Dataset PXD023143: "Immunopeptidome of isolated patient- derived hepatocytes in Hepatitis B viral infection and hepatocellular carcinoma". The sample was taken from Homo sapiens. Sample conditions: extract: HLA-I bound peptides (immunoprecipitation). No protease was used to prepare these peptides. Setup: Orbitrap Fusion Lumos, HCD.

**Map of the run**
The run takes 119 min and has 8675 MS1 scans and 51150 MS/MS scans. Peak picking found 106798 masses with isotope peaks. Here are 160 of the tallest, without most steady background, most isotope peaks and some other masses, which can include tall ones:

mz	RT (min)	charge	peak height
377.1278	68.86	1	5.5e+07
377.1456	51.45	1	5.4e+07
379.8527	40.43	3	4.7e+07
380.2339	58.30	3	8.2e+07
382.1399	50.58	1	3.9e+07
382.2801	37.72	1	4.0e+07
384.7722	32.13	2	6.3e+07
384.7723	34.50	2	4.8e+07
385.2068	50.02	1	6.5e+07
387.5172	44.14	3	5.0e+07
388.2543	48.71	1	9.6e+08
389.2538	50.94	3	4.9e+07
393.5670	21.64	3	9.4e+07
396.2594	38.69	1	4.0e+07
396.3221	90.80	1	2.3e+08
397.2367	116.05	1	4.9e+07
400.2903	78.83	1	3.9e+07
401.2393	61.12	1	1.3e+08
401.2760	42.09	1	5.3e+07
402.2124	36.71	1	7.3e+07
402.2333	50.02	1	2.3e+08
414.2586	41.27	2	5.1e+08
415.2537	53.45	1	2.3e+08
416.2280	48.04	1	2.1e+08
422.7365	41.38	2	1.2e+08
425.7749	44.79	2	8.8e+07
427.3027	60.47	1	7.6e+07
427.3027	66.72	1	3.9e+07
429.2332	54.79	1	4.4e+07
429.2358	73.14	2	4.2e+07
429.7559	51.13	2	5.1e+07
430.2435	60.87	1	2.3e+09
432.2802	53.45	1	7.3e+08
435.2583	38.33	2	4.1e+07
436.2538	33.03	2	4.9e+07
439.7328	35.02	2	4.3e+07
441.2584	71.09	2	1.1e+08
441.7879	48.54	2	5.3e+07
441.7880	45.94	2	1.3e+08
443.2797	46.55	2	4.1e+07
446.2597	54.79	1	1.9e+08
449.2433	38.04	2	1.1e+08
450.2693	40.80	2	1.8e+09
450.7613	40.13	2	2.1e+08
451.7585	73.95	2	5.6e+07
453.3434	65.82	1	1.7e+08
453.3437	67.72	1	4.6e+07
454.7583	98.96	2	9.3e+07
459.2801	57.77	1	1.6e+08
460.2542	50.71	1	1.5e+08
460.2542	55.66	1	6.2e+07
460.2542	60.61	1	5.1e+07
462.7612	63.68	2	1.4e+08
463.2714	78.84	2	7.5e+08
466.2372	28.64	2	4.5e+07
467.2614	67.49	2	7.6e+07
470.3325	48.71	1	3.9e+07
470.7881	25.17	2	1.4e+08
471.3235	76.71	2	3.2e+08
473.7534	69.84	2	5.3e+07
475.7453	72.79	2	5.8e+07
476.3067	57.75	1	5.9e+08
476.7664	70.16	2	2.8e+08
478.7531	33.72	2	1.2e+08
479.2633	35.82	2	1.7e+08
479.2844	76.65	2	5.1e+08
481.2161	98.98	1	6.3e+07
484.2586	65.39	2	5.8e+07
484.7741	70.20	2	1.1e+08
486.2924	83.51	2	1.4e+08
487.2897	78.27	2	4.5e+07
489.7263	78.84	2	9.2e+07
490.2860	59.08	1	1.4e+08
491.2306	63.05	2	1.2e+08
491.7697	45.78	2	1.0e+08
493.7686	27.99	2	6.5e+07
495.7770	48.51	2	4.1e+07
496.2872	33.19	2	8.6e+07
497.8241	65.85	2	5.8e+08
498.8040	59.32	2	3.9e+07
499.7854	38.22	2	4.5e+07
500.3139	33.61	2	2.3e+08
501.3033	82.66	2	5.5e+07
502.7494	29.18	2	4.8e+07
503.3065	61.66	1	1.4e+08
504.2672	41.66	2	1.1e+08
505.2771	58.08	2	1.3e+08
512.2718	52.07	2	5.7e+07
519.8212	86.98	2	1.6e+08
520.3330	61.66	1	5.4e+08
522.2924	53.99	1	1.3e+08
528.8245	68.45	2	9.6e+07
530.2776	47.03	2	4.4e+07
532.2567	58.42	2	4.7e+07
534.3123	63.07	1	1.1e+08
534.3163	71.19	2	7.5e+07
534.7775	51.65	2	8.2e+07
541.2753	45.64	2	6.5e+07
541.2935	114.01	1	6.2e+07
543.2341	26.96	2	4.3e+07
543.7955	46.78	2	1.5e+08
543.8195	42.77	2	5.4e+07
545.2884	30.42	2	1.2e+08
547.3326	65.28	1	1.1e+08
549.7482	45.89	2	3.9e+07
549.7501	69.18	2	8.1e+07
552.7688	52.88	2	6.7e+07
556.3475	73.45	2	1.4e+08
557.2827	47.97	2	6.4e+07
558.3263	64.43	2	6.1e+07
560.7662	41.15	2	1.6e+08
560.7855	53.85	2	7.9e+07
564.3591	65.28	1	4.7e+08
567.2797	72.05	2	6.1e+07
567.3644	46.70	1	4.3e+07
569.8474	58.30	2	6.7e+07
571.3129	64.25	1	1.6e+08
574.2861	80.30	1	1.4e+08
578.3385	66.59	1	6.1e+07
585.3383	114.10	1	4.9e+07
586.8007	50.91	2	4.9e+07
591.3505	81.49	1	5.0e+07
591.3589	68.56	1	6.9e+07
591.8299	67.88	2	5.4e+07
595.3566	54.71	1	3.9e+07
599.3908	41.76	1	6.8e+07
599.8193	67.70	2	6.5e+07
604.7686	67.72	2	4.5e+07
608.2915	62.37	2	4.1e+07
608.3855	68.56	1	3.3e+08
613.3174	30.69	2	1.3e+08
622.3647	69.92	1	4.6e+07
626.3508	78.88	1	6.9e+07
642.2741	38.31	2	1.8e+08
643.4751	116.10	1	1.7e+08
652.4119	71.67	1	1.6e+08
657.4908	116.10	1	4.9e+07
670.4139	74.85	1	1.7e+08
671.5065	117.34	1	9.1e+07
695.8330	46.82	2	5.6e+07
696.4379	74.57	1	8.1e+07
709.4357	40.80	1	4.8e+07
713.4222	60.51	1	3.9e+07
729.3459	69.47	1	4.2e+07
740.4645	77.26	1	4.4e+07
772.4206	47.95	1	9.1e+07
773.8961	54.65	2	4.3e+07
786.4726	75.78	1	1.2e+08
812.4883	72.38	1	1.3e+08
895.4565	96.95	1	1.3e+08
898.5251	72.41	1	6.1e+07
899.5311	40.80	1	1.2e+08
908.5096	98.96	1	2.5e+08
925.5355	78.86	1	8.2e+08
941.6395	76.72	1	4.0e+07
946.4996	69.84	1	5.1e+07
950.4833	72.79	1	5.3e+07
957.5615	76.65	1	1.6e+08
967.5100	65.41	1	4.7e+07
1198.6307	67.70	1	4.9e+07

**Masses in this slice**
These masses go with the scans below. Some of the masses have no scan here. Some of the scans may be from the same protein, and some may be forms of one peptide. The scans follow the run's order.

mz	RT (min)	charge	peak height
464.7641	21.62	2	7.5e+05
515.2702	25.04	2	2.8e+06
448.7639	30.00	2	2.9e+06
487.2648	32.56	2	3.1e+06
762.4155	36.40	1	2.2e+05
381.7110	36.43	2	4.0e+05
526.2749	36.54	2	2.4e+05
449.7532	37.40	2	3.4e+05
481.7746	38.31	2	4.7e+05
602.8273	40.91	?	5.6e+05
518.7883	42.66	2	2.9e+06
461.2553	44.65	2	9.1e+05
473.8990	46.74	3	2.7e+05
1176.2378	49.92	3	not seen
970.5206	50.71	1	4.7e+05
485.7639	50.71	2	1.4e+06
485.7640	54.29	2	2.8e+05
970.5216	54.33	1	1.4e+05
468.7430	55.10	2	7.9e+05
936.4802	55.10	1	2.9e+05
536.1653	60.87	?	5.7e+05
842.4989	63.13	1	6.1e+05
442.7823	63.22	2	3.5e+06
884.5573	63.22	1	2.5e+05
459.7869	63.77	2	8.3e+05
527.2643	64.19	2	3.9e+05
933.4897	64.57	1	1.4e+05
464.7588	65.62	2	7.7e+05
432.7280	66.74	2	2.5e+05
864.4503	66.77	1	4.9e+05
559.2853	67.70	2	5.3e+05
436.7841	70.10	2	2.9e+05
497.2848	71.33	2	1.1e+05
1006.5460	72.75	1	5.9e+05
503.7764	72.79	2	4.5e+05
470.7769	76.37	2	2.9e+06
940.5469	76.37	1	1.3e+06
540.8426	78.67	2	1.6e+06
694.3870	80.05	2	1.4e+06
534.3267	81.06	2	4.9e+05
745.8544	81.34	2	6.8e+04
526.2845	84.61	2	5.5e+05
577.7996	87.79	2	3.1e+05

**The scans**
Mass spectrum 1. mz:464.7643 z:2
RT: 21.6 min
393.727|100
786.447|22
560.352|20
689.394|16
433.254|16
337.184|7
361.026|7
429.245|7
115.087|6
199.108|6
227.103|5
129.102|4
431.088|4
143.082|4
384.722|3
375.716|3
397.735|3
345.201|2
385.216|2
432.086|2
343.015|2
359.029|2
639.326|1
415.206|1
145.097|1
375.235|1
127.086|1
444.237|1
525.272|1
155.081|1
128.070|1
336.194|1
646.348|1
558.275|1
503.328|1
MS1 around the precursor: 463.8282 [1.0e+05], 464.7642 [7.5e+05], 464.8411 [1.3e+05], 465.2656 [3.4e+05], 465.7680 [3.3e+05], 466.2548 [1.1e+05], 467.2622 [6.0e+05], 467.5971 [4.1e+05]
ID: AAPEGKRSL
Probability correct: 99%
From: EP300-interacting inhibitor of differentiation 1 (EID1, Q9Y6B2)
Peak assignments: 393.727 = y(7)++ | 786.447 = y(7) | 560.352 = y(5) | 689.394 = y(6) | 429.245 = y(8)++ | 115.087 = a(2) | 199.108 = internal-PE-CO | 227.103 = internal-PE | 143.082 = b(2) | 384.722 = y(7)-H2O++ | 345.201 = y(6)++ | 385.216 = y(7)-NH3++ | 375.235 = y(3) | 336.194 = y(6)-H2O++ | 503.328 = y(4)

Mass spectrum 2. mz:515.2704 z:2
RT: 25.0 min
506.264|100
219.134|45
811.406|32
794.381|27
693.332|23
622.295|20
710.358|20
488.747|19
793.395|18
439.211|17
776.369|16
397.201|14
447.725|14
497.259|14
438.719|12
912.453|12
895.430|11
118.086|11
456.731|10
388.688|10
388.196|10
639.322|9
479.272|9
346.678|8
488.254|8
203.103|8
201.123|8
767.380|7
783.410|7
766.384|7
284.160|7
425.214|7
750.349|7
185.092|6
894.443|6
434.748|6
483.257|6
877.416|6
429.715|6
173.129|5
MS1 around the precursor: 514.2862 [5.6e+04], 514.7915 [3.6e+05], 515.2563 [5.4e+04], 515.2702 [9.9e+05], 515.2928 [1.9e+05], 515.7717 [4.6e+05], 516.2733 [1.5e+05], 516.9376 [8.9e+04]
ID: QPRQEATTV
Probability correct: 99%
From: Hepatocyte growth factor-like protein (MST1, P26927)
Peak assignments: 506.264 = precursor-H2O++ | 219.134 = y(2) | 811.406 = b(7) | 794.381 = b(7)-NH3 | 693.332 = b(6)-NH3 | 622.295 = b(5)-NH3 | 710.358 = b(6) | 793.395 = b(7)-H2O | 397.201 = b(7)-H2O++ | 447.725 = b(8)-H2O++ | 912.453 = b(8) | 895.430 = b(8)-NH3 | 118.086 = y(1) | 456.731 = b(8)++ | 639.322 = b(5) | 346.678 = b(6)-H2O++ | 203.103 = internal-TT | 201.123 = y(2)-H2O | 783.410 = a(7) | 185.092 = internal-TT-H2O | 894.443 = b(8)-H2O

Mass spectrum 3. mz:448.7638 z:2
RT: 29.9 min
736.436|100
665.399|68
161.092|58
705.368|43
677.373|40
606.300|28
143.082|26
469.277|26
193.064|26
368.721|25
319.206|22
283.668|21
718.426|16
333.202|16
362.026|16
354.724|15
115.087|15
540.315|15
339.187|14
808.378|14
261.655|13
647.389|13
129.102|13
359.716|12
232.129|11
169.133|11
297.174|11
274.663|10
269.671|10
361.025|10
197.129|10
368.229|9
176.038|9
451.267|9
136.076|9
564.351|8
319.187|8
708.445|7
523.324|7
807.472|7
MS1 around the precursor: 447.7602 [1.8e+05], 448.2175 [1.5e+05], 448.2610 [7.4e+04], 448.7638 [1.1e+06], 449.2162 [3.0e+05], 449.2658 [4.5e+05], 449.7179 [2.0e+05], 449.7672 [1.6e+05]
ID: APKATPVAAA
Probability correct: 99%
From: Microtubule-associated protein 1S (MAP1S, Q66K74)
Peak assignments: 736.436 = b(8) | 665.399 = b(7) | 161.092 = y(2) | 143.082 = y(2)-H2O | 469.277 = b(5) | 368.721 = b(8)++ | 283.668 = b(6)++ | 718.426 = b(8)-H2O | 333.202 = b(7)++ | 647.389 = b(7)-H2O | 359.716 = b(8)-H2O++ | 232.129 = y(3) | 169.133 = internal-PV-CO | 274.663 = b(6)-H2O++ | 197.129 = internal-PV | 368.229 = b(4) | 451.267 = b(5)-H2O | 708.445 = a(8) | 807.472 = b(9)

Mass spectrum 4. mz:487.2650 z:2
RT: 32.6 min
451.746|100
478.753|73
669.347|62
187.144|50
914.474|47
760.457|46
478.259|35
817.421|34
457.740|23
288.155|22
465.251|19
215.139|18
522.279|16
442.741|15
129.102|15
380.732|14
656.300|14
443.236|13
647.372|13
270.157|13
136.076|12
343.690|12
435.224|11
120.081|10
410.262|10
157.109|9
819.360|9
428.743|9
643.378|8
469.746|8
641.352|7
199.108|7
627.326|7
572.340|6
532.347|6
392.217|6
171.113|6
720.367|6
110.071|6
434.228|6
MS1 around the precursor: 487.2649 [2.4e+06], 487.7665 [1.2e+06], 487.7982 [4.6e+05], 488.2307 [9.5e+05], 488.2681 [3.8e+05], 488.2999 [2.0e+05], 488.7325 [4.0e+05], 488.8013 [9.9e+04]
ID: RPREFPTA
Probability correct: 99%
From: Protein THEMIS (THEMIS, Q8N1K5) (or a close relative)
Peak assignments: 478.753 = precursor-NH3++ | 669.347 = b(5)-NH3 | 478.259 = precursor-H2O++ | 817.421 = y(7) | 288.155 = y(3) | 522.279 = b(4)-NH3 | 442.741 = b(7)++ | 270.157 = b(4)++ | 343.690 = b(5)++ | 435.224 = y(4) | 120.081 = imm F | 410.262 = b(3) | 199.108 = internal-PT | 627.326 = internal-PREFP | 392.217 = b(6)++ | 171.113 = internal-PT-CO | 720.367 = y(6) | 434.228 = b(7)-NH3++

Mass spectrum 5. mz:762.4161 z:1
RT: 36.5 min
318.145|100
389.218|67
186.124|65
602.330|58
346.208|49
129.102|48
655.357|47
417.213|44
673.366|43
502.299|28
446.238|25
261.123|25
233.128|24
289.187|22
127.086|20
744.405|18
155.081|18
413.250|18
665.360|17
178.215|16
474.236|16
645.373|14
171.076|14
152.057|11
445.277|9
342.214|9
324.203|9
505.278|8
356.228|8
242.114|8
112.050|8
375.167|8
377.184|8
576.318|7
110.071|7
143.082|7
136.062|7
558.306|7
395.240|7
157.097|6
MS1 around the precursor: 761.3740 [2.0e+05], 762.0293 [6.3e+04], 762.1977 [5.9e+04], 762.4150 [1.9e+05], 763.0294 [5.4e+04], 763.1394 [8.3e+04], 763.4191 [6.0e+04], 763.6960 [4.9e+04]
ID: PYGVGKAA
Probability correct: 99%
From: Dehydrogenase/reductase SDR family member 1 (DHRS1, Q96LJ7)
Peak assignments: 318.145 = b(3) | 389.218 = a(4) | 186.124 = internal-GK | 602.330 = b(6) | 346.208 = y(4) | 129.102 = internal-GV-CO | 655.357 = b(7)-H2O | 417.213 = b(4) | 673.366 = b(7) | 502.299 = y(6) | 446.238 = a(5) | 261.123 = b(2) | 233.128 = a(2) | 289.187 = y(3) | 744.405 = precursor-H2O | 665.360 = y(7) | 474.236 = b(5) | 645.373 = a(7) | 445.277 = y(5) | 342.214 = internal-GVGK | 356.228 = internal-VGKA | 377.184 = internal-YGVG | 143.082 = y(2)-H2O | 157.097 = internal-GV

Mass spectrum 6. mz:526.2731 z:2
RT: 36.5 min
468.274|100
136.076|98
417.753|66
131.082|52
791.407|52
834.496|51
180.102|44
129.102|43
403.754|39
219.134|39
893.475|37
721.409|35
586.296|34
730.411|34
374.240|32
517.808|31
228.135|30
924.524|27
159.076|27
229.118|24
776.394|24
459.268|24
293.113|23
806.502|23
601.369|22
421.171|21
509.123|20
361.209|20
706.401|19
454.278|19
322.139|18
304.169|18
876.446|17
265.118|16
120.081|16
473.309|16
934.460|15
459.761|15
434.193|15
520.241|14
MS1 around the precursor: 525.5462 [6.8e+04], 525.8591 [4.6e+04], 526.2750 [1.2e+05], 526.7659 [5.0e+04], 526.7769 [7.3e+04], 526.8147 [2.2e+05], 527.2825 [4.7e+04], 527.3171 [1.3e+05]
ID: SAYEQVKQV
Probability correct: 99%
From: Serologically defined colon cancer antigen 8 (SDCCAG8, Q86SQ7)
Peak assignments: 136.076 = imm Y | 131.082 = a(2) | 893.475 = y(7) | 730.411 = y(6) | 374.240 = y(3) | 228.135 = y(2)-H2O | 159.076 = b(2) | 229.118 = y(2)-NH3 | 601.369 = y(5) | 421.171 = internal-YEQ | 322.139 = b(3) | 876.446 = y(7)-NH3 | 473.309 = y(4) | 934.460 = b(8) | 520.241 = internal-YEQV

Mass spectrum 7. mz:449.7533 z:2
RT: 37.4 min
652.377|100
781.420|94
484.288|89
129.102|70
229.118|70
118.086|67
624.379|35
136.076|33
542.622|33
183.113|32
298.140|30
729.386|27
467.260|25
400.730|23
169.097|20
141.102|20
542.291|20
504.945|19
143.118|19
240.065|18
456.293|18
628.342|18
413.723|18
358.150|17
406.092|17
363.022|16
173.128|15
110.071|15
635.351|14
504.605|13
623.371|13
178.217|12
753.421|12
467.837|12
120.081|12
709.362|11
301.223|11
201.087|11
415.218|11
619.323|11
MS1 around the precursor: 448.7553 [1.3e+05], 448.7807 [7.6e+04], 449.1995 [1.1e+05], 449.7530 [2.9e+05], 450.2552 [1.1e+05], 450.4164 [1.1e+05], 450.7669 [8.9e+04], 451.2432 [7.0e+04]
ID: KLGNAPAEV
Probability correct: 90%
From: Pre-mRNA-splicing factor SLU7 (SLU7, O95391)
Peak assignments: 652.377 = b(7) | 781.420 = b(8) | 484.288 = b(5) | 229.118 = y(2)-H2O | 118.086 = y(1) | 624.379 = a(7) | 298.140 = internal-PAE | 467.260 = b(5)-NH3 | 169.097 = internal-AP | 141.102 = internal-AP-CO | 456.293 = a(5) | 635.351 = b(7)-NH3 | 753.421 = a(8) | 201.087 = internal-AE | 415.218 = y(4)

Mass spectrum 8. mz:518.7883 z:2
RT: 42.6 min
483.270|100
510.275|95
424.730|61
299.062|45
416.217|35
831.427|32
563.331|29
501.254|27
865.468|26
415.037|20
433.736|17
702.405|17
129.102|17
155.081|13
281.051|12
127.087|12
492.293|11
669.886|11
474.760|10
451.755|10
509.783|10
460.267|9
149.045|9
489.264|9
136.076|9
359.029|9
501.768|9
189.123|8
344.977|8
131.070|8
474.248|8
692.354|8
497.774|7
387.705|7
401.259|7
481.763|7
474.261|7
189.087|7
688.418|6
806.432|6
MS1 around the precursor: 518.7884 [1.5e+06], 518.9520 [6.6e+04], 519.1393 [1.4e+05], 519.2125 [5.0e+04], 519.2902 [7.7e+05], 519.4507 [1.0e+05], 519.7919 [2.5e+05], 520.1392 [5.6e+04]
ID: GPYRAFRVA
Probability correct: 99%
From: Constitutive coactivator of PPAR-gamma-like protein 1 (FAM120A, Q9NZB2)
Peak assignments: 510.275 = precursor-NH3++ | 424.730 = b(7)++ | 416.217 = b(7)-NH3++ | 831.427 = b(7)-NH3 | 563.331 = y(5) | 865.468 = y(7)-NH3 | 702.405 = y(6)-NH3 | 155.081 = b(2) | 127.087 = a(2) | 492.293 = y(4) | 509.783 = precursor-H2O++ | 136.076 = imm Y | 189.123 = y(2) | 474.248 = b(4) | 692.354 = b(6) | 481.763 = y(8)-NH3++ | 474.261 = b(8)++

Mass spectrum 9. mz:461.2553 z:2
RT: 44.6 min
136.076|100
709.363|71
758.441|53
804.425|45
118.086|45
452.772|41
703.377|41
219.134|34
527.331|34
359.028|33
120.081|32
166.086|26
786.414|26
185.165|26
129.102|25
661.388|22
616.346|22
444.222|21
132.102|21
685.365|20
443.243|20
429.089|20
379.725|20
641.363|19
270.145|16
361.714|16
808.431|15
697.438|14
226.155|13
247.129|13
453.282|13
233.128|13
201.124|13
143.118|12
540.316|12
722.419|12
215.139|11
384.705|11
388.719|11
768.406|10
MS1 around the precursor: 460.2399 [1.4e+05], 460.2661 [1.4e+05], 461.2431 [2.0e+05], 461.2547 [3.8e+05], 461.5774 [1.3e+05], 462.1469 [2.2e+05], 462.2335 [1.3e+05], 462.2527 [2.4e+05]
ID: YPKGLGSTV
Probability correct: 99%
From: Isochorismatase domain-containing protein 1 (ISOC1, Q96CN7)
Peak assignments: 136.076 = imm Y | 758.441 = y(8) | 804.425 = b(8) | 118.086 = y(1) | 703.377 = b(7) | 219.134 = y(2) | 786.414 = b(8)-H2O | 661.388 = y(7) | 616.346 = b(6) | 685.365 = b(7)-H2O | 379.725 = y(8)++ | 226.155 = internal-PK | 453.282 = internal-PKGLG | 233.128 = a(2) | 201.124 = y(2)-H2O | 540.316 = internal-PKGLGS

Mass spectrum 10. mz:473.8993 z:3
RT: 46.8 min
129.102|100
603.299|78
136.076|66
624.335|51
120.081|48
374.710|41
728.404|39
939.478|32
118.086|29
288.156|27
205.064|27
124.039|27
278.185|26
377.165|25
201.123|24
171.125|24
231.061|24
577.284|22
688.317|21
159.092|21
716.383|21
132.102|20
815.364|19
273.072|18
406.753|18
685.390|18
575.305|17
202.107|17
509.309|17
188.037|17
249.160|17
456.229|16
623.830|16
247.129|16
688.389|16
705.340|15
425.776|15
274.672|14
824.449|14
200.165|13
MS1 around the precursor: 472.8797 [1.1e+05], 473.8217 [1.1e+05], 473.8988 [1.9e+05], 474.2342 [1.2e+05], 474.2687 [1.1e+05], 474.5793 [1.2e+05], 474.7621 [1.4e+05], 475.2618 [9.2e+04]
ID: GM(+15.99)IYDSLDYAKK
Probability correct: 90%
From: Small ribosomal subunit protein eS24 (RPS24, P62847)
Peak assignments: 129.102 = y(1)-H2O | 136.076 = imm Y | 624.335 = y(5) | 939.478 = y(8) | 205.064 = b(2) | 509.309 = y(4) | 824.449 = y(7)

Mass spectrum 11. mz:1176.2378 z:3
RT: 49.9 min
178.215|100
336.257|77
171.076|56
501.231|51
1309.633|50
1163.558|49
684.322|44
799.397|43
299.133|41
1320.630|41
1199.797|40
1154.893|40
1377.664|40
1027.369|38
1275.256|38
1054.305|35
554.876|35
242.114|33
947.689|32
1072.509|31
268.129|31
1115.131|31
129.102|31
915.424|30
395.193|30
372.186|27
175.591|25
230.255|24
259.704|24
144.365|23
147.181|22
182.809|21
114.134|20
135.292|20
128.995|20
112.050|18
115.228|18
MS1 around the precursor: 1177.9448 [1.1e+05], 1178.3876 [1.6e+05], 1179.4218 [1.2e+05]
ID: unknown

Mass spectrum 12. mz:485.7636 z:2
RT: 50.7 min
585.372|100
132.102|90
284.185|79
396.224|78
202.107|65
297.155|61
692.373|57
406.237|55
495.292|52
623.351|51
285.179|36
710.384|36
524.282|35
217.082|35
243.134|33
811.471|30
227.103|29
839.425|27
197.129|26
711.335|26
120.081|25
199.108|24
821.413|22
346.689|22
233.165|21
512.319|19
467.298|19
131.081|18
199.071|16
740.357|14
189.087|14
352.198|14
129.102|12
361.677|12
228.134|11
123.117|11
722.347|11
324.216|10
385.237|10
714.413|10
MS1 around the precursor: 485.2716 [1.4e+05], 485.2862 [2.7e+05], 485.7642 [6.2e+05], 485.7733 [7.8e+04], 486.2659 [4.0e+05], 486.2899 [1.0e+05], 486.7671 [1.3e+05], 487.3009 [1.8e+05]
ID: VPAQVQSEI
Probability correct: 98%
From: E3 ubiquitin-protein ligase RNF34 (RNF34, Q969K3)
Peak assignments: 132.102 = y(1) | 396.224 = b(4) | 297.155 = internal-PAQ | 692.373 = b(7)-H2O | 495.292 = b(5) | 623.351 = b(6) | 710.384 = b(7) | 524.282 = internal-PAQVQ | 243.134 = y(2)-H2O | 839.425 = b(8) | 197.129 = b(2) | 821.413 = b(8)-H2O | 467.298 = a(5)

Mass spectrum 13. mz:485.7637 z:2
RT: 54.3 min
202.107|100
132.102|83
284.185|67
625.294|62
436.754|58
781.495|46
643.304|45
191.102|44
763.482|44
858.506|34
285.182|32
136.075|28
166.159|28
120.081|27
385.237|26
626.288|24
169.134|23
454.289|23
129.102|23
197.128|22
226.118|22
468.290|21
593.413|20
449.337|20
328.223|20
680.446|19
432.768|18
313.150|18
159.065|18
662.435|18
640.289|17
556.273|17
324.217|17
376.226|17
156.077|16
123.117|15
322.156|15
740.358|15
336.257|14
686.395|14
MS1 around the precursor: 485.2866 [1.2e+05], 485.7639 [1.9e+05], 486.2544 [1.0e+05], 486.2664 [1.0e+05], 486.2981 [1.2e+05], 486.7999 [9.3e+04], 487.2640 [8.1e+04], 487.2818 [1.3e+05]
ID: IAQNESPVL
Probability correct: 98%
From: Serine/threonine-protein kinase TAO2 (TAOK2, Q9UL54)
Peak assignments: 132.102 = y(1) | 625.294 = b(6)-H2O | 643.304 = b(6) | 328.223 = y(3) | 556.273 = b(5) | 740.358 = b(7)

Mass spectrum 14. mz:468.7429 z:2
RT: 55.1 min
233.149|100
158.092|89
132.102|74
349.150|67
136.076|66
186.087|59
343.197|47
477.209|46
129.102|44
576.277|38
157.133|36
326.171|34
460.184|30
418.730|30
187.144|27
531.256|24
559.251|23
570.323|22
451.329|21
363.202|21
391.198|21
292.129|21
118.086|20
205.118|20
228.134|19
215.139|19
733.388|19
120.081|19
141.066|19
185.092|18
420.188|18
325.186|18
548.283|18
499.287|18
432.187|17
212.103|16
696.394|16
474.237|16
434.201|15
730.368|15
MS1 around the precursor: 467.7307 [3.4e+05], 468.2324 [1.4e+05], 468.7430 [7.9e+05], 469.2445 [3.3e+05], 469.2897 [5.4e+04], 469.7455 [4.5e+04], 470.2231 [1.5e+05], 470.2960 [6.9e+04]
ID: NAYAGVQTI
Probability correct: 99%
From: Dehydrogenase/reductase SDR family member 1 (DHRS1, Q96LJ7)
Peak assignments: 233.149 = y(2) | 158.092 = a(2) | 132.102 = y(1) | 349.150 = b(3) | 136.076 = imm Y | 186.087 = b(2) | 343.197 = y(3)-H2O | 477.209 = b(5) | 576.277 = b(6) | 460.184 = b(5)-NH3 | 559.251 = b(6)-NH3 | 570.323 = y(6)-H2O | 391.198 = internal-YAGV | 292.129 = internal-YAG | 228.134 = internal-VQ | 215.139 = y(2)-H2O | 733.388 = y(7)-H2O | 420.188 = b(4) | 548.283 = a(6) | 499.287 = y(5)-H2O

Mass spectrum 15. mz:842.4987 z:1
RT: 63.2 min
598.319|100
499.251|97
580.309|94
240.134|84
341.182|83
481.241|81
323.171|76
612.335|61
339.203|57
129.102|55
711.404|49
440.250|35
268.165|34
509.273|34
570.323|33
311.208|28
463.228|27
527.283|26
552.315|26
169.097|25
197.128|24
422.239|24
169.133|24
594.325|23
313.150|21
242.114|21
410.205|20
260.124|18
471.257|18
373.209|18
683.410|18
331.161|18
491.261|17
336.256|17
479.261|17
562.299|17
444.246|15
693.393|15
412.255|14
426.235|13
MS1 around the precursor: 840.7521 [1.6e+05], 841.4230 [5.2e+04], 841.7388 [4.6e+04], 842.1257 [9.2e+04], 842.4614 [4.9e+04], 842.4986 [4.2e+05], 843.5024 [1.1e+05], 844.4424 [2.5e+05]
ID: VPAATSAII
Probability correct: 99%
From: Ubiquitin-fold modifier 1 (UFM1, P61960)
Peak assignments: 598.319 = b(7) | 499.251 = internal-PAATSA | 580.309 = b(7)-H2O | 240.134 = internal-PAA | 341.182 = internal-PAAT | 339.203 = b(4) | 711.404 = b(8) | 440.250 = b(5) | 268.165 = b(3) | 509.273 = b(6)-H2O | 570.323 = a(7) | 311.208 = a(4) | 527.283 = b(6) | 197.128 = b(2) | 422.239 = b(5)-H2O | 169.133 = a(2) | 242.114 = internal-ATS-H2O | 260.124 = internal-ATS | 373.209 = internal-TSAI | 683.410 = a(8) | 331.161 = internal-AATS | 693.393 = b(8)-H2O | 412.255 = a(5)

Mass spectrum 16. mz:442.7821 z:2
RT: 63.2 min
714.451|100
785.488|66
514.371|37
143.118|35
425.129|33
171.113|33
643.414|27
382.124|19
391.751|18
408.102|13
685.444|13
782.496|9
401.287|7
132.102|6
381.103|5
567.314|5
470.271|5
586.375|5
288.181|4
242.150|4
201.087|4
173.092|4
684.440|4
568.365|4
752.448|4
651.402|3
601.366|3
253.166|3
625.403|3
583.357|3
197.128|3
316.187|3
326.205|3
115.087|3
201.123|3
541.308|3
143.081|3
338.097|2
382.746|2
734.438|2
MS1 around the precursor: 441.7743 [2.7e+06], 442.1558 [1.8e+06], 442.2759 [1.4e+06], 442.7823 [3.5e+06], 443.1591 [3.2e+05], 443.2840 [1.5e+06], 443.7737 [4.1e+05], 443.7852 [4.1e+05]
ID: VAAEIRII
Probability correct: 99%
From: Delta(24)-sterol reductase (DHCR24, Q15392)
Peak assignments: 714.451 = y(6) | 785.488 = y(7) | 514.371 = y(4) | 143.118 = a(2) | 171.113 = b(2) | 643.414 = y(5) | 401.287 = y(3) | 132.102 = y(1) | 470.271 = internal-AEIR | 242.150 = b(3) | 201.087 = internal-AE | 173.092 = internal-AE-CO | 625.403 = y(5)-H2O | 115.087 = internal-AA-CO | 143.081 = internal-AA

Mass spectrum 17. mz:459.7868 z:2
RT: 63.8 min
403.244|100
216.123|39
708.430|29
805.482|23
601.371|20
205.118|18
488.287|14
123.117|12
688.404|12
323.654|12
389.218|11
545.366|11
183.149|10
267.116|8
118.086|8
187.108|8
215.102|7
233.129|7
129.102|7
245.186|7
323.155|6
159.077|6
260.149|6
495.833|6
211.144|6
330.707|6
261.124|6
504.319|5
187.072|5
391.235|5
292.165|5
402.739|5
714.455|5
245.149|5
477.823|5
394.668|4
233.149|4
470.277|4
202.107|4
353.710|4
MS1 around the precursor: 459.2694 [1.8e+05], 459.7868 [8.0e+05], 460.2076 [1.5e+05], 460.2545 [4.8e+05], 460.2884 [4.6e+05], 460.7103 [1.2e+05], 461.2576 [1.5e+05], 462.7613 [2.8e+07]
ID: LPYKVLSV
Probability correct: 99%
From: Ubiquitin-fold modifier 1 (UFM1, P61960)
Peak assignments: 403.244 = y(7)++ | 708.430 = y(6) | 805.482 = y(7) | 601.371 = b(5) | 205.118 = y(2) | 488.287 = internal-PYKV | 688.404 = internal-PYKVLS | 389.218 = internal-PYK | 545.366 = y(5) | 183.149 = a(2) | 118.086 = y(1) | 187.108 = y(2)-H2O | 233.129 = internal-PY-CO | 211.144 = b(2) | 261.124 = internal-PY | 504.319 = internal-YKVL | 391.235 = internal-YKV | 292.165 = internal-YK | 714.455 = b(6)

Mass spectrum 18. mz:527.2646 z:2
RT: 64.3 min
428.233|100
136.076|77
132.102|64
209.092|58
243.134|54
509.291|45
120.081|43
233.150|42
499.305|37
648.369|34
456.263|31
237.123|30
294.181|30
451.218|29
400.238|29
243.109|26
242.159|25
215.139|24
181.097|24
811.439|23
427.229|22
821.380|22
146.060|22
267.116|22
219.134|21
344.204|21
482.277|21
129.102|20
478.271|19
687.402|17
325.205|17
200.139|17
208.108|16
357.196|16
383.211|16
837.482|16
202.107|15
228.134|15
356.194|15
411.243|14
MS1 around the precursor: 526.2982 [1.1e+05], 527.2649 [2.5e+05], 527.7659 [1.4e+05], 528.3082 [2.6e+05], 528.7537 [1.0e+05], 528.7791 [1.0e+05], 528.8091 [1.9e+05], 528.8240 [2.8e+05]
ID: (-17.03)-QPLEQNQTI
Probability correct: 99%
From: Zinc finger protein 148 (ZNF148, Q9UQR1)
Peak assignments: 132.102 = y(1) | 209.092 = b(2) | 233.150 = y(2) | 294.181 = a(3) | 451.218 = b(4) | 215.139 = y(2)-H2O | 181.097 = a(2) | 821.380 = b(7)

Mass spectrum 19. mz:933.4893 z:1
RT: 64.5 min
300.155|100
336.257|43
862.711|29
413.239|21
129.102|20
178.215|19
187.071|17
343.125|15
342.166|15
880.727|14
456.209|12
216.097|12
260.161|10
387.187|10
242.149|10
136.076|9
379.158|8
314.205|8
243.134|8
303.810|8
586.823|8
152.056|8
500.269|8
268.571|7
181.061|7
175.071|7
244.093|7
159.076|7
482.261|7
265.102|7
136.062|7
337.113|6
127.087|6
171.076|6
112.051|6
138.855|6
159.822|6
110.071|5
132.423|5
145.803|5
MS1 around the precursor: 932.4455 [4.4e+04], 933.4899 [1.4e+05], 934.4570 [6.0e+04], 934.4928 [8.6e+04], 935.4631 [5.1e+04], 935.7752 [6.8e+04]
ID: DALLSSSQI
Probability correct: 99%
From: Spermatogenesis-defective protein 39 homolog (VIPAS39, Q9H9C1)
Peak assignments: 300.155 = b(3) | 413.239 = b(4) | 187.071 = b(2) | 260.161 = y(2) | 242.149 = y(2)-H2O | 314.205 = internal-LLS | 500.269 = b(5) | 159.076 = a(2) | 482.261 = b(5)-H2O

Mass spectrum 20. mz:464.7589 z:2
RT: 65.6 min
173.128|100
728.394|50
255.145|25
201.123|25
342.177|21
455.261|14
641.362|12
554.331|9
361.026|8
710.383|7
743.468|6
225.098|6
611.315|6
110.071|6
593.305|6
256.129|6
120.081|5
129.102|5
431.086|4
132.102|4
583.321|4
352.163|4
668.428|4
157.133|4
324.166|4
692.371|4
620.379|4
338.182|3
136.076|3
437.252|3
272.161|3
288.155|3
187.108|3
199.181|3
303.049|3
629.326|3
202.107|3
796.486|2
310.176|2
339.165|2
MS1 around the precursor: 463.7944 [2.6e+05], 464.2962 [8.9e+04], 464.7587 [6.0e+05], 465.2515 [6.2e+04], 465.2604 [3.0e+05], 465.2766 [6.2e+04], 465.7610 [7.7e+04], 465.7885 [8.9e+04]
ID: SLSSVLSHV
Probability correct: 99%
From: Dehydrogenase/reductase SDR family member 1 (DHRS1, Q96LJ7)
Peak assignments: 173.128 = a(2) | 728.394 = y(7) | 255.145 = y(2) | 201.123 = b(2) | 342.177 = y(3) | 455.261 = y(4) | 641.362 = y(6) | 554.331 = y(5) | 710.383 = y(7)-H2O | 225.098 = internal-SH | 110.071 = imm H | 324.166 = y(3)-H2O | 338.182 = internal-LSH | 437.252 = y(4)-H2O | 288.155 = b(3) | 187.108 = internal-SV

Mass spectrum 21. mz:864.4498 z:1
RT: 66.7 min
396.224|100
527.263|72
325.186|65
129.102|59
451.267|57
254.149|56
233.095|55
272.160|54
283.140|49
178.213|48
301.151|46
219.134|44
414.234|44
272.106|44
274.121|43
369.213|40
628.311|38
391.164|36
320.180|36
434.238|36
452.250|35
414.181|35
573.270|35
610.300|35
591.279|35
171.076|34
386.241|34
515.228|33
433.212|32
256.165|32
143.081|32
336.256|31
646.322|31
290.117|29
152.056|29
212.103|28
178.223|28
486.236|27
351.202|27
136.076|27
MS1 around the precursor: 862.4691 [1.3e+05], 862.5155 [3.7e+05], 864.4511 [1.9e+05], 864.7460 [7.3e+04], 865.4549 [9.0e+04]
ID: AALGTMTSL
Probability correct: 99%
From: ATP-binding cassette sub-family G member 1 (ABCG1, P45844)
Peak assignments: 396.224 = b(5)-H2O | 527.263 = b(6)-H2O | 254.149 = internal-LGT-H2O | 272.160 = internal-LGT | 219.134 = y(2) | 414.234 = b(5) | 272.106 = internal-GTM-H2O | 628.311 = b(7)-H2O | 391.164 = internal-GTMT | 320.180 = y(3) | 591.279 = y(6)-H2O | 386.241 = a(5) | 433.212 = y(4)-H2O | 256.165 = b(3) | 143.081 = b(2) | 646.322 = b(7) | 290.117 = internal-GTM

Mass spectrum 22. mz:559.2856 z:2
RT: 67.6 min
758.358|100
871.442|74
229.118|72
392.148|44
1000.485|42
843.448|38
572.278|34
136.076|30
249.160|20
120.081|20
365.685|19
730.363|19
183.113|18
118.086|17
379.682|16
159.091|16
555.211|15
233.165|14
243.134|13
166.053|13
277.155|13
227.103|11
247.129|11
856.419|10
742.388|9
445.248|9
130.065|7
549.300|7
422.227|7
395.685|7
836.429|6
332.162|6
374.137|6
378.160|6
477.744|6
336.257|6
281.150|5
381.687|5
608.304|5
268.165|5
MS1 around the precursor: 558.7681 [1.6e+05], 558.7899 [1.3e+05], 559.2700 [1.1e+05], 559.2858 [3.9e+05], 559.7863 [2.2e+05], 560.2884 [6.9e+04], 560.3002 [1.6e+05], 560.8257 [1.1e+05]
ID: DARTQWIEV
Probability correct: 99%
From: Adipocyte enhancer-binding protein 1 (AEBP1, Q8IUX7)
Peak assignments: 758.358 = b(6) | 871.442 = b(7) | 229.118 = y(2)-H2O | 1000.485 = b(8) | 843.448 = a(7) | 572.278 = b(5) | 730.363 = a(6) | 118.086 = y(1) | 379.682 = b(6)++ | 159.091 = imm W | 243.134 = internal-IE | 247.129 = y(2)

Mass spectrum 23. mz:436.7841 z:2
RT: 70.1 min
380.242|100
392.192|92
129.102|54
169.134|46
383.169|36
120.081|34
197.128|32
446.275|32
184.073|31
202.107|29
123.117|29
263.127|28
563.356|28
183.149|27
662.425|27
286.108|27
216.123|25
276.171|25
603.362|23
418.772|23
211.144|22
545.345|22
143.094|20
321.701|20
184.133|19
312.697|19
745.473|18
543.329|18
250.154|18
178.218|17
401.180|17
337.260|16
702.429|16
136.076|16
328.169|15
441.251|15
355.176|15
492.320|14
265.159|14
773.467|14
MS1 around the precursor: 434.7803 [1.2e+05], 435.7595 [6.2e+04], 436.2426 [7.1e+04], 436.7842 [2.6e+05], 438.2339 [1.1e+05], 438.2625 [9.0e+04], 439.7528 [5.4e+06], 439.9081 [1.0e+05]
ID: LPVAFKVV
Probability correct: 99%
From: Runt-related transcription factor 2 (RUNX2, Q13950) (or a close relative)
Peak assignments: 380.242 = y(7)++ | 120.081 = imm F | 446.275 = internal-VAFK | 563.356 = y(5) | 183.149 = a(2) | 662.425 = y(6) | 211.144 = b(2) | 543.329 = internal-PVAFK | 492.320 = y(4)

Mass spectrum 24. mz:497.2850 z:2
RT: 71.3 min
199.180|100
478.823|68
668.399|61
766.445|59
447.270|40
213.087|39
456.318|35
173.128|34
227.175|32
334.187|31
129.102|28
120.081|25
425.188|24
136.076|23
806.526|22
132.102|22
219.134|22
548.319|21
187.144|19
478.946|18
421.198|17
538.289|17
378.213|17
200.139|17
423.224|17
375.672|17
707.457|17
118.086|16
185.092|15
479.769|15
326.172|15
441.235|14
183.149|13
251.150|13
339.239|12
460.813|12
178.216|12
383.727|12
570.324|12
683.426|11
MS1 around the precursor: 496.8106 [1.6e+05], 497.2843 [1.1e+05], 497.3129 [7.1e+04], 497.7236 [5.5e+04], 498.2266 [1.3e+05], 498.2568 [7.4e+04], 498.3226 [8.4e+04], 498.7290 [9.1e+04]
ID: DPLPDPLKV
Probability correct: 99%
From: Microtubule-associated protein 1S (MAP1S, Q66K74)
Peak assignments: 668.399 = y(6) | 213.087 = b(2) | 456.318 = y(4) | 423.224 = b(4) | 118.086 = y(1) | 185.092 = a(2) | 326.172 = b(3)

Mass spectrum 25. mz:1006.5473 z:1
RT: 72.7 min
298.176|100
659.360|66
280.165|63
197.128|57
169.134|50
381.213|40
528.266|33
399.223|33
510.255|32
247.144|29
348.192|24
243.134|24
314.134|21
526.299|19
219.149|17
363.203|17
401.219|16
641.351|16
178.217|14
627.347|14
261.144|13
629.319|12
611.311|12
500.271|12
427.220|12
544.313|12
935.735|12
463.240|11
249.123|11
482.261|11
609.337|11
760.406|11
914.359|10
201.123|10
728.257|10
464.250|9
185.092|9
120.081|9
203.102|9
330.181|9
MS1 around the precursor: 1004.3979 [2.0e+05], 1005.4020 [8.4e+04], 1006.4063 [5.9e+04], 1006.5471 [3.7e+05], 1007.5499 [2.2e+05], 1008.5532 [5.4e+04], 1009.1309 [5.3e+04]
ID: VFTPVTTEI
Probability correct: 99%
From: Endoplasmic reticulum resident protein 44 (ERP44, Q9BS26)
Peak assignments: 298.176 = internal-TPV | 659.360 = y(6) | 280.165 = internal-TPV-H2O | 528.266 = internal-PVTTE | 399.223 = internal-TPVT | 247.144 = b(2) | 348.192 = b(3) | 243.134 = y(2)-H2O | 526.299 = b(5)-H2O | 219.149 = a(2) | 641.351 = y(6)-H2O | 627.347 = b(6)-H2O | 261.144 = y(2) | 544.313 = b(5) | 463.240 = y(4) | 760.406 = y(7) | 120.081 = imm F

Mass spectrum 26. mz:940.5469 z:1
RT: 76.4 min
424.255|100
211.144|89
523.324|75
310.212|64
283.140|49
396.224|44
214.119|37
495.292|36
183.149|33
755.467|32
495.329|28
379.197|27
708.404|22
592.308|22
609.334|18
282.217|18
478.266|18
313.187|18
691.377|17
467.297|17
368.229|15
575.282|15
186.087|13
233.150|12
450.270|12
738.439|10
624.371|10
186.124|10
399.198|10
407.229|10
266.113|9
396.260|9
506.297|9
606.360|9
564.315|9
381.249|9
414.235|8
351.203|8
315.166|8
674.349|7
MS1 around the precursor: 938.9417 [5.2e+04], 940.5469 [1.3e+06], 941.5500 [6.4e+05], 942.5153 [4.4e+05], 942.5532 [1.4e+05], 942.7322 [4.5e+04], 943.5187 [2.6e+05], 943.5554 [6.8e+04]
ID: NAPLVNVTL
Probability correct: 99%
From: Gamma-interferon-inducible lysosomal thiol reductase (IFI30, P13284)
Peak assignments: 424.255 = internal-PLVN | 523.324 = internal-PLVNV | 310.212 = internal-PLV | 283.140 = b(3) | 396.224 = b(4) | 495.292 = b(5) | 755.467 = y(7) | 379.197 = b(4)-NH3 | 708.404 = b(7) | 592.308 = b(6)-NH3 | 609.334 = b(6) | 478.266 = b(5)-NH3 | 313.187 = internal-VNV | 691.377 = b(7)-NH3 | 467.297 = a(5) | 368.229 = a(4) | 186.087 = b(2) | 233.150 = y(2) | 738.439 = y(7)-NH3 | 624.371 = internal-PLVNVT | 381.249 = internal-APLV | 414.235 = internal-VNVT | 315.166 = internal-NVT

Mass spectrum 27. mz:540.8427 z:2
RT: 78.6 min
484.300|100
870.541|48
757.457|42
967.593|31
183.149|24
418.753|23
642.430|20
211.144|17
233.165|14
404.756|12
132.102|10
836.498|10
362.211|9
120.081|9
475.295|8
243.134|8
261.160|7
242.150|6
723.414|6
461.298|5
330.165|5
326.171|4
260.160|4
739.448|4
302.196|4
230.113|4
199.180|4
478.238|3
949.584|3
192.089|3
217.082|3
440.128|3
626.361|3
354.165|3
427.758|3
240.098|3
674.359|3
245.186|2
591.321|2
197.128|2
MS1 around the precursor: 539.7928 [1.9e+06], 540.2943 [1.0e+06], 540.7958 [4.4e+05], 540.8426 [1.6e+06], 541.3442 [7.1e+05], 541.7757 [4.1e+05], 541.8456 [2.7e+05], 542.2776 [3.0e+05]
ID: LPLDQRLLI
Probability correct: 99%
From: Kelch-like protein 3 (KLHL3, Q9UH77)
Peak assignments: 484.300 = y(8)++ | 870.541 = y(7) | 757.457 = y(6) | 967.593 = y(8) | 183.149 = a(2) | 418.753 = b(7)++ | 642.430 = y(5) | 211.144 = b(2) | 132.102 = y(1) | 836.498 = b(7) | 362.211 = b(6)++ | 475.295 = b(8)++ | 723.414 = b(6) | 326.171 = internal-PLD | 739.448 = y(6)-H2O | 949.584 = b(8) | 245.186 = y(2)

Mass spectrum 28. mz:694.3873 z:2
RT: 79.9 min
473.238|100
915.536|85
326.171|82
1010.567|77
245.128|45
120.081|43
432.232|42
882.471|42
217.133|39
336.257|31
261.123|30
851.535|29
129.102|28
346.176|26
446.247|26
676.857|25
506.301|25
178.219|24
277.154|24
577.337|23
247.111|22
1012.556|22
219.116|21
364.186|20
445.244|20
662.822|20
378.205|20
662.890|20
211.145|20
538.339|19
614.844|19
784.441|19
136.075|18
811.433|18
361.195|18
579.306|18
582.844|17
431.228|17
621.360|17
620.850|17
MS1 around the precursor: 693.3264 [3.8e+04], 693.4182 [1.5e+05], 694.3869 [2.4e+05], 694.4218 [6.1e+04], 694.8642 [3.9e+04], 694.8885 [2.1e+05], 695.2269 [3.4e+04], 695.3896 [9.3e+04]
ID: FPLDPQLAKM(+15.99)VI
Probability correct: 99%
From: ATP-dependent RNA helicase DHX15 (DHX15, O43143)
Peak assignments: 473.238 = b(4) | 915.536 = y(8) | 326.171 = internal-PLD | 1010.567 = b(9) | 245.128 = b(2) | 120.081 = imm F | 882.471 = b(8) | 217.133 = a(2) | 851.535 = y(8)-CH4SO | 506.301 = y(4) | 577.337 = y(5) | 247.111 = internal-M(+15.99)V | 1012.556 = y(9)-H2O | 219.116 = internal-M(+15.99)V-CO | 445.244 = a(4) | 378.205 = y(3) | 211.145 = internal-PL | 811.433 = b(7) | 579.306 = b(10)++ | 620.850 = y(11)++

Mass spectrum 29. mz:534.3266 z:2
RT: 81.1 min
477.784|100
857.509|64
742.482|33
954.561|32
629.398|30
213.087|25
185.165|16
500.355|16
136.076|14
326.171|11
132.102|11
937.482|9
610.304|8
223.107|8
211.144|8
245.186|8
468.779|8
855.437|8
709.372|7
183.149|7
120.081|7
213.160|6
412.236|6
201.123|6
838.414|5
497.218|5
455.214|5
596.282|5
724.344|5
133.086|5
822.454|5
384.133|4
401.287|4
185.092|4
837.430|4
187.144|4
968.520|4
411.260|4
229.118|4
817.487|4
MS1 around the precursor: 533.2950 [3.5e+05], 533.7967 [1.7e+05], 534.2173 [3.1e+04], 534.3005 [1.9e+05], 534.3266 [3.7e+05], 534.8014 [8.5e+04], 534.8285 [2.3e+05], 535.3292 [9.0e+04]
ID: LPDIEVRLI
Probability correct: 99%
From: Keratin-like protein KRT222 (KRT222, Q8N1A0) (or a close relative)
Peak assignments: 477.784 = y(8)++ | 857.509 = y(7) | 742.482 = y(6) | 954.561 = y(8) | 629.398 = y(5) | 213.087 = internal-PD | 500.355 = y(4) | 326.171 = b(3) | 132.102 = y(1) | 211.144 = b(2) | 245.186 = y(2) | 468.779 = b(8)++ | 183.149 = a(2) | 412.236 = b(7)++ | 201.123 = internal-DI-CO | 455.214 = internal-PDIE | 401.287 = y(3) | 185.092 = internal-PD-CO | 229.118 = internal-DI

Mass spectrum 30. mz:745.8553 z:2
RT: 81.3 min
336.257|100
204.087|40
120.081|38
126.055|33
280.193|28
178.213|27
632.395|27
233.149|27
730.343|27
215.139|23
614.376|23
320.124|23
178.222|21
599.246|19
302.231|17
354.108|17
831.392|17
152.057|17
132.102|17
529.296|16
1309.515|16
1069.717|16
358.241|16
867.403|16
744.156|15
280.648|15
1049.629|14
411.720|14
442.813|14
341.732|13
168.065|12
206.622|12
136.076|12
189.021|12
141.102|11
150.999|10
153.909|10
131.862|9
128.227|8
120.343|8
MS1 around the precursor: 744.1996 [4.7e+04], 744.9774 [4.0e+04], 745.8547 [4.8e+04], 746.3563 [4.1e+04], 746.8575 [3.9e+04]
ID: no confident match

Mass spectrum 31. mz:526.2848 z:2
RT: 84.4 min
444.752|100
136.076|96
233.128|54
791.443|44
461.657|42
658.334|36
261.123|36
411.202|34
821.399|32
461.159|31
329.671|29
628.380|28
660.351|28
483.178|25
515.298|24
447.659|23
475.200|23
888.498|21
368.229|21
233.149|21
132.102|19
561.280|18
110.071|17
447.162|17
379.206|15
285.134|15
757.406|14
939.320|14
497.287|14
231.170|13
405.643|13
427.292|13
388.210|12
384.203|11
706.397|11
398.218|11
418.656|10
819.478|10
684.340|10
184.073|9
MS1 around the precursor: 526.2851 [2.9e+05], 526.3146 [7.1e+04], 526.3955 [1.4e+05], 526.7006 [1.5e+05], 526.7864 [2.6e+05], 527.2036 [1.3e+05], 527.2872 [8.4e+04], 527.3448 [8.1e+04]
ID: YPYIFHVL
Probability correct: 99%
From: Constitutive coactivator of PPAR-gamma-like protein 1 (FAM120A, Q9NZB2)
Peak assignments: 444.752 = y(7)++ | 136.076 = imm Y | 233.128 = a(2) | 791.443 = y(6) | 658.334 = internal-PYIFH | 261.123 = b(2) | 411.202 = b(6)++ | 821.399 = b(6) | 628.380 = y(5) | 515.298 = y(4) | 888.498 = y(7) | 368.229 = y(3) | 132.102 = y(1) | 561.280 = internal-YIFH | 110.071 = imm H | 285.134 = internal-FH | 757.406 = internal-PYIFHV | 497.287 = y(4)-H2O | 231.170 = y(2) | 384.203 = internal-FHV | 398.218 = internal-IFH | 684.340 = b(5)

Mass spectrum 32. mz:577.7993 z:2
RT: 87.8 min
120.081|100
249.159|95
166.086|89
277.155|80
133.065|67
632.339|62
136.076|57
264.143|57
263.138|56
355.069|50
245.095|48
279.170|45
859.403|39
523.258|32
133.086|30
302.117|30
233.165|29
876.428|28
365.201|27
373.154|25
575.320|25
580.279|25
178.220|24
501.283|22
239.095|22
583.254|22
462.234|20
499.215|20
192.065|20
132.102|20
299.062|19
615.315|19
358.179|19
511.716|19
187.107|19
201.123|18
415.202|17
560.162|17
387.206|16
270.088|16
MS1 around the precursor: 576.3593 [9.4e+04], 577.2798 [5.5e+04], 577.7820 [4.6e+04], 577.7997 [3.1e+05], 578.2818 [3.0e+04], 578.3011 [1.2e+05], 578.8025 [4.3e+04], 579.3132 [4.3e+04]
ID: IYLNAGPM(+15.99)LF
Probability correct: 99%
From: Cyclin-dependent kinase 13 (CDK13, Q14004)
Peak assignments: 120.081 = imm F | 249.159 = a(2) | 166.086 = y(1) | 277.155 = b(2) | 632.339 = b(6) | 136.076 = imm Y | 245.095 = internal-PM(+15.99) | 279.170 = y(2) | 859.403 = b(8)-NH3 | 523.258 = y(4) | 302.117 = internal-GPM(+15.99) | 876.428 = b(8) | 373.154 = internal-AGPM(+15.99) | 575.320 = b(5) | 580.279 = y(5) | 462.234 = internal-YLNA | 615.315 = b(6)-NH3 | 358.179 = internal-PM(+15.99)L | 415.202 = internal-GPM(+15.99)L

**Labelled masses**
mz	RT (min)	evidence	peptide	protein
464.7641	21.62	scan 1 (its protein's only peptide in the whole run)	AAPEGKRSL	EID1 (rests on one peptide)
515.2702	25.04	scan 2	QPRQEATTV	MST1
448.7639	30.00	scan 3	APKATPVAAA	MAP1S
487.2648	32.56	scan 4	RPREFPTA	THEMIS (or a close relative)
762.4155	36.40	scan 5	PYGVGKAA	DHRS1
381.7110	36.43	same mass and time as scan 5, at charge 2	PYGVGKAA	DHRS1
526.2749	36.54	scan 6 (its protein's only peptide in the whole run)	SAYEQVKQV	SDCCAG8 (rests on one peptide)
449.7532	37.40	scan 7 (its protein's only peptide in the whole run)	KLGNAPAEV	SLU7 (rests on one peptide)
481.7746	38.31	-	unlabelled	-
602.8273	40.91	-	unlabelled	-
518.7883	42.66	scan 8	GPYRAFRVA	FAM120A
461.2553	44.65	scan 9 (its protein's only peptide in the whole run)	YPKGLGSTV	ISOC1 (rests on one peptide)
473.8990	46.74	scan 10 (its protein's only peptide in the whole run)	GM(+15.99)IYDSLDYAKK	RPS24 (rests on one peptide)
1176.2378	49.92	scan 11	unlabelled	-
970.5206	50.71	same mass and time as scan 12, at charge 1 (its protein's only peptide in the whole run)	VPAQVQSEI	RNF34 (rests on one peptide)
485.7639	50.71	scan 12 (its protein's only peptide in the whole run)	VPAQVQSEI	RNF34 (rests on one peptide)
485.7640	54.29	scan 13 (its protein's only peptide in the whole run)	IAQNESPVL	TAOK2 (rests on one peptide)
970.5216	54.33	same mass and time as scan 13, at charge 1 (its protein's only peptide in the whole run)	IAQNESPVL	TAOK2 (rests on one peptide)
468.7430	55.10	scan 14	NAYAGVQTI	DHRS1
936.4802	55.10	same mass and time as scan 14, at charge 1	NAYAGVQTI	DHRS1
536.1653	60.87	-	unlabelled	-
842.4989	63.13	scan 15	VPAATSAII	UFM1
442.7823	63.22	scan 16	VAAEIRII	DHCR24
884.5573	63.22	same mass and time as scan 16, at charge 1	VAAEIRII	DHCR24
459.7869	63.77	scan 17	LPYKVLSV	UFM1
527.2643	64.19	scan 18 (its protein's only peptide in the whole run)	(-17.03)-QPLEQNQTI	ZNF148 (rests on one peptide)
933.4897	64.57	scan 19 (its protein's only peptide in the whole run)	DALLSSSQI	VIPAS39 (rests on one peptide)
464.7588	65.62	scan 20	SLSSVLSHV	DHRS1
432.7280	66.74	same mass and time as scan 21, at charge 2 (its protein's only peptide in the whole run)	AALGTMTSL	ABCG1 (rests on one peptide)
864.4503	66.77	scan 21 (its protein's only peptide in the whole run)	AALGTMTSL	ABCG1 (rests on one peptide)
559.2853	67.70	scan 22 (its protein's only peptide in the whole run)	DARTQWIEV	AEBP1 (rests on one peptide)
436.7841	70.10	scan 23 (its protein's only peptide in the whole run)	LPVAFKVV	RUNX2 (or a close relative) (rests on one peptide)
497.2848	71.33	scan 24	DPLPDPLKV	MAP1S
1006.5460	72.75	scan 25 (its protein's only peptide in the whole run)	VFTPVTTEI	ERP44 (rests on one peptide)
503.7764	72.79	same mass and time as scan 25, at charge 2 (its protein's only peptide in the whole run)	VFTPVTTEI	ERP44 (rests on one peptide)
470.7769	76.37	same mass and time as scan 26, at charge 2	NAPLVNVTL	IFI30
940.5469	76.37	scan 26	NAPLVNVTL	IFI30
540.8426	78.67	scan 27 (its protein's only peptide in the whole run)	LPLDQRLLI	KLHL3 (rests on one peptide)
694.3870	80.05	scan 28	FPLDPQLAKM(+15.99)VI	DHX15
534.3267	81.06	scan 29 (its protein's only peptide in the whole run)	LPDIEVRLI	KRT222 (or a close relative) (rests on one peptide)
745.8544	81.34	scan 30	unlabelled	-
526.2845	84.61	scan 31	YPYIFHVL	FAM120A
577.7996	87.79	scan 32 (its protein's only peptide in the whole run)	IYLNAGPM(+15.99)LF	CDK13 (rests on one peptide)

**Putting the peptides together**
- Scans 3 and 24: 2 peptides of Microtubule-associated protein 1S (MAP1S, Q66K74). These scans cover residues 822-830 and 875-884 of its 1059 residues.
- Scans 5, 14 and 20: 3 peptides of Dehydrogenase/reductase SDR family member 1 (DHRS1, Q96LJ7). These scans cover residues 92-100, 162-169 and 277-285 of its 313 residues.
- Scans 8 and 31: 2 peptides of Constitutive coactivator of PPAR-gamma-like protein 1 (FAM120A, Q9NZB2). These scans cover residues 569-576 and 905-913 of its 1118 residues.
- Scans 15 and 17: 2 peptides of Ubiquitin-fold modifier 1 (UFM1, P61960). These scans cover residues 16-23 and 42-50 of its 85 residues.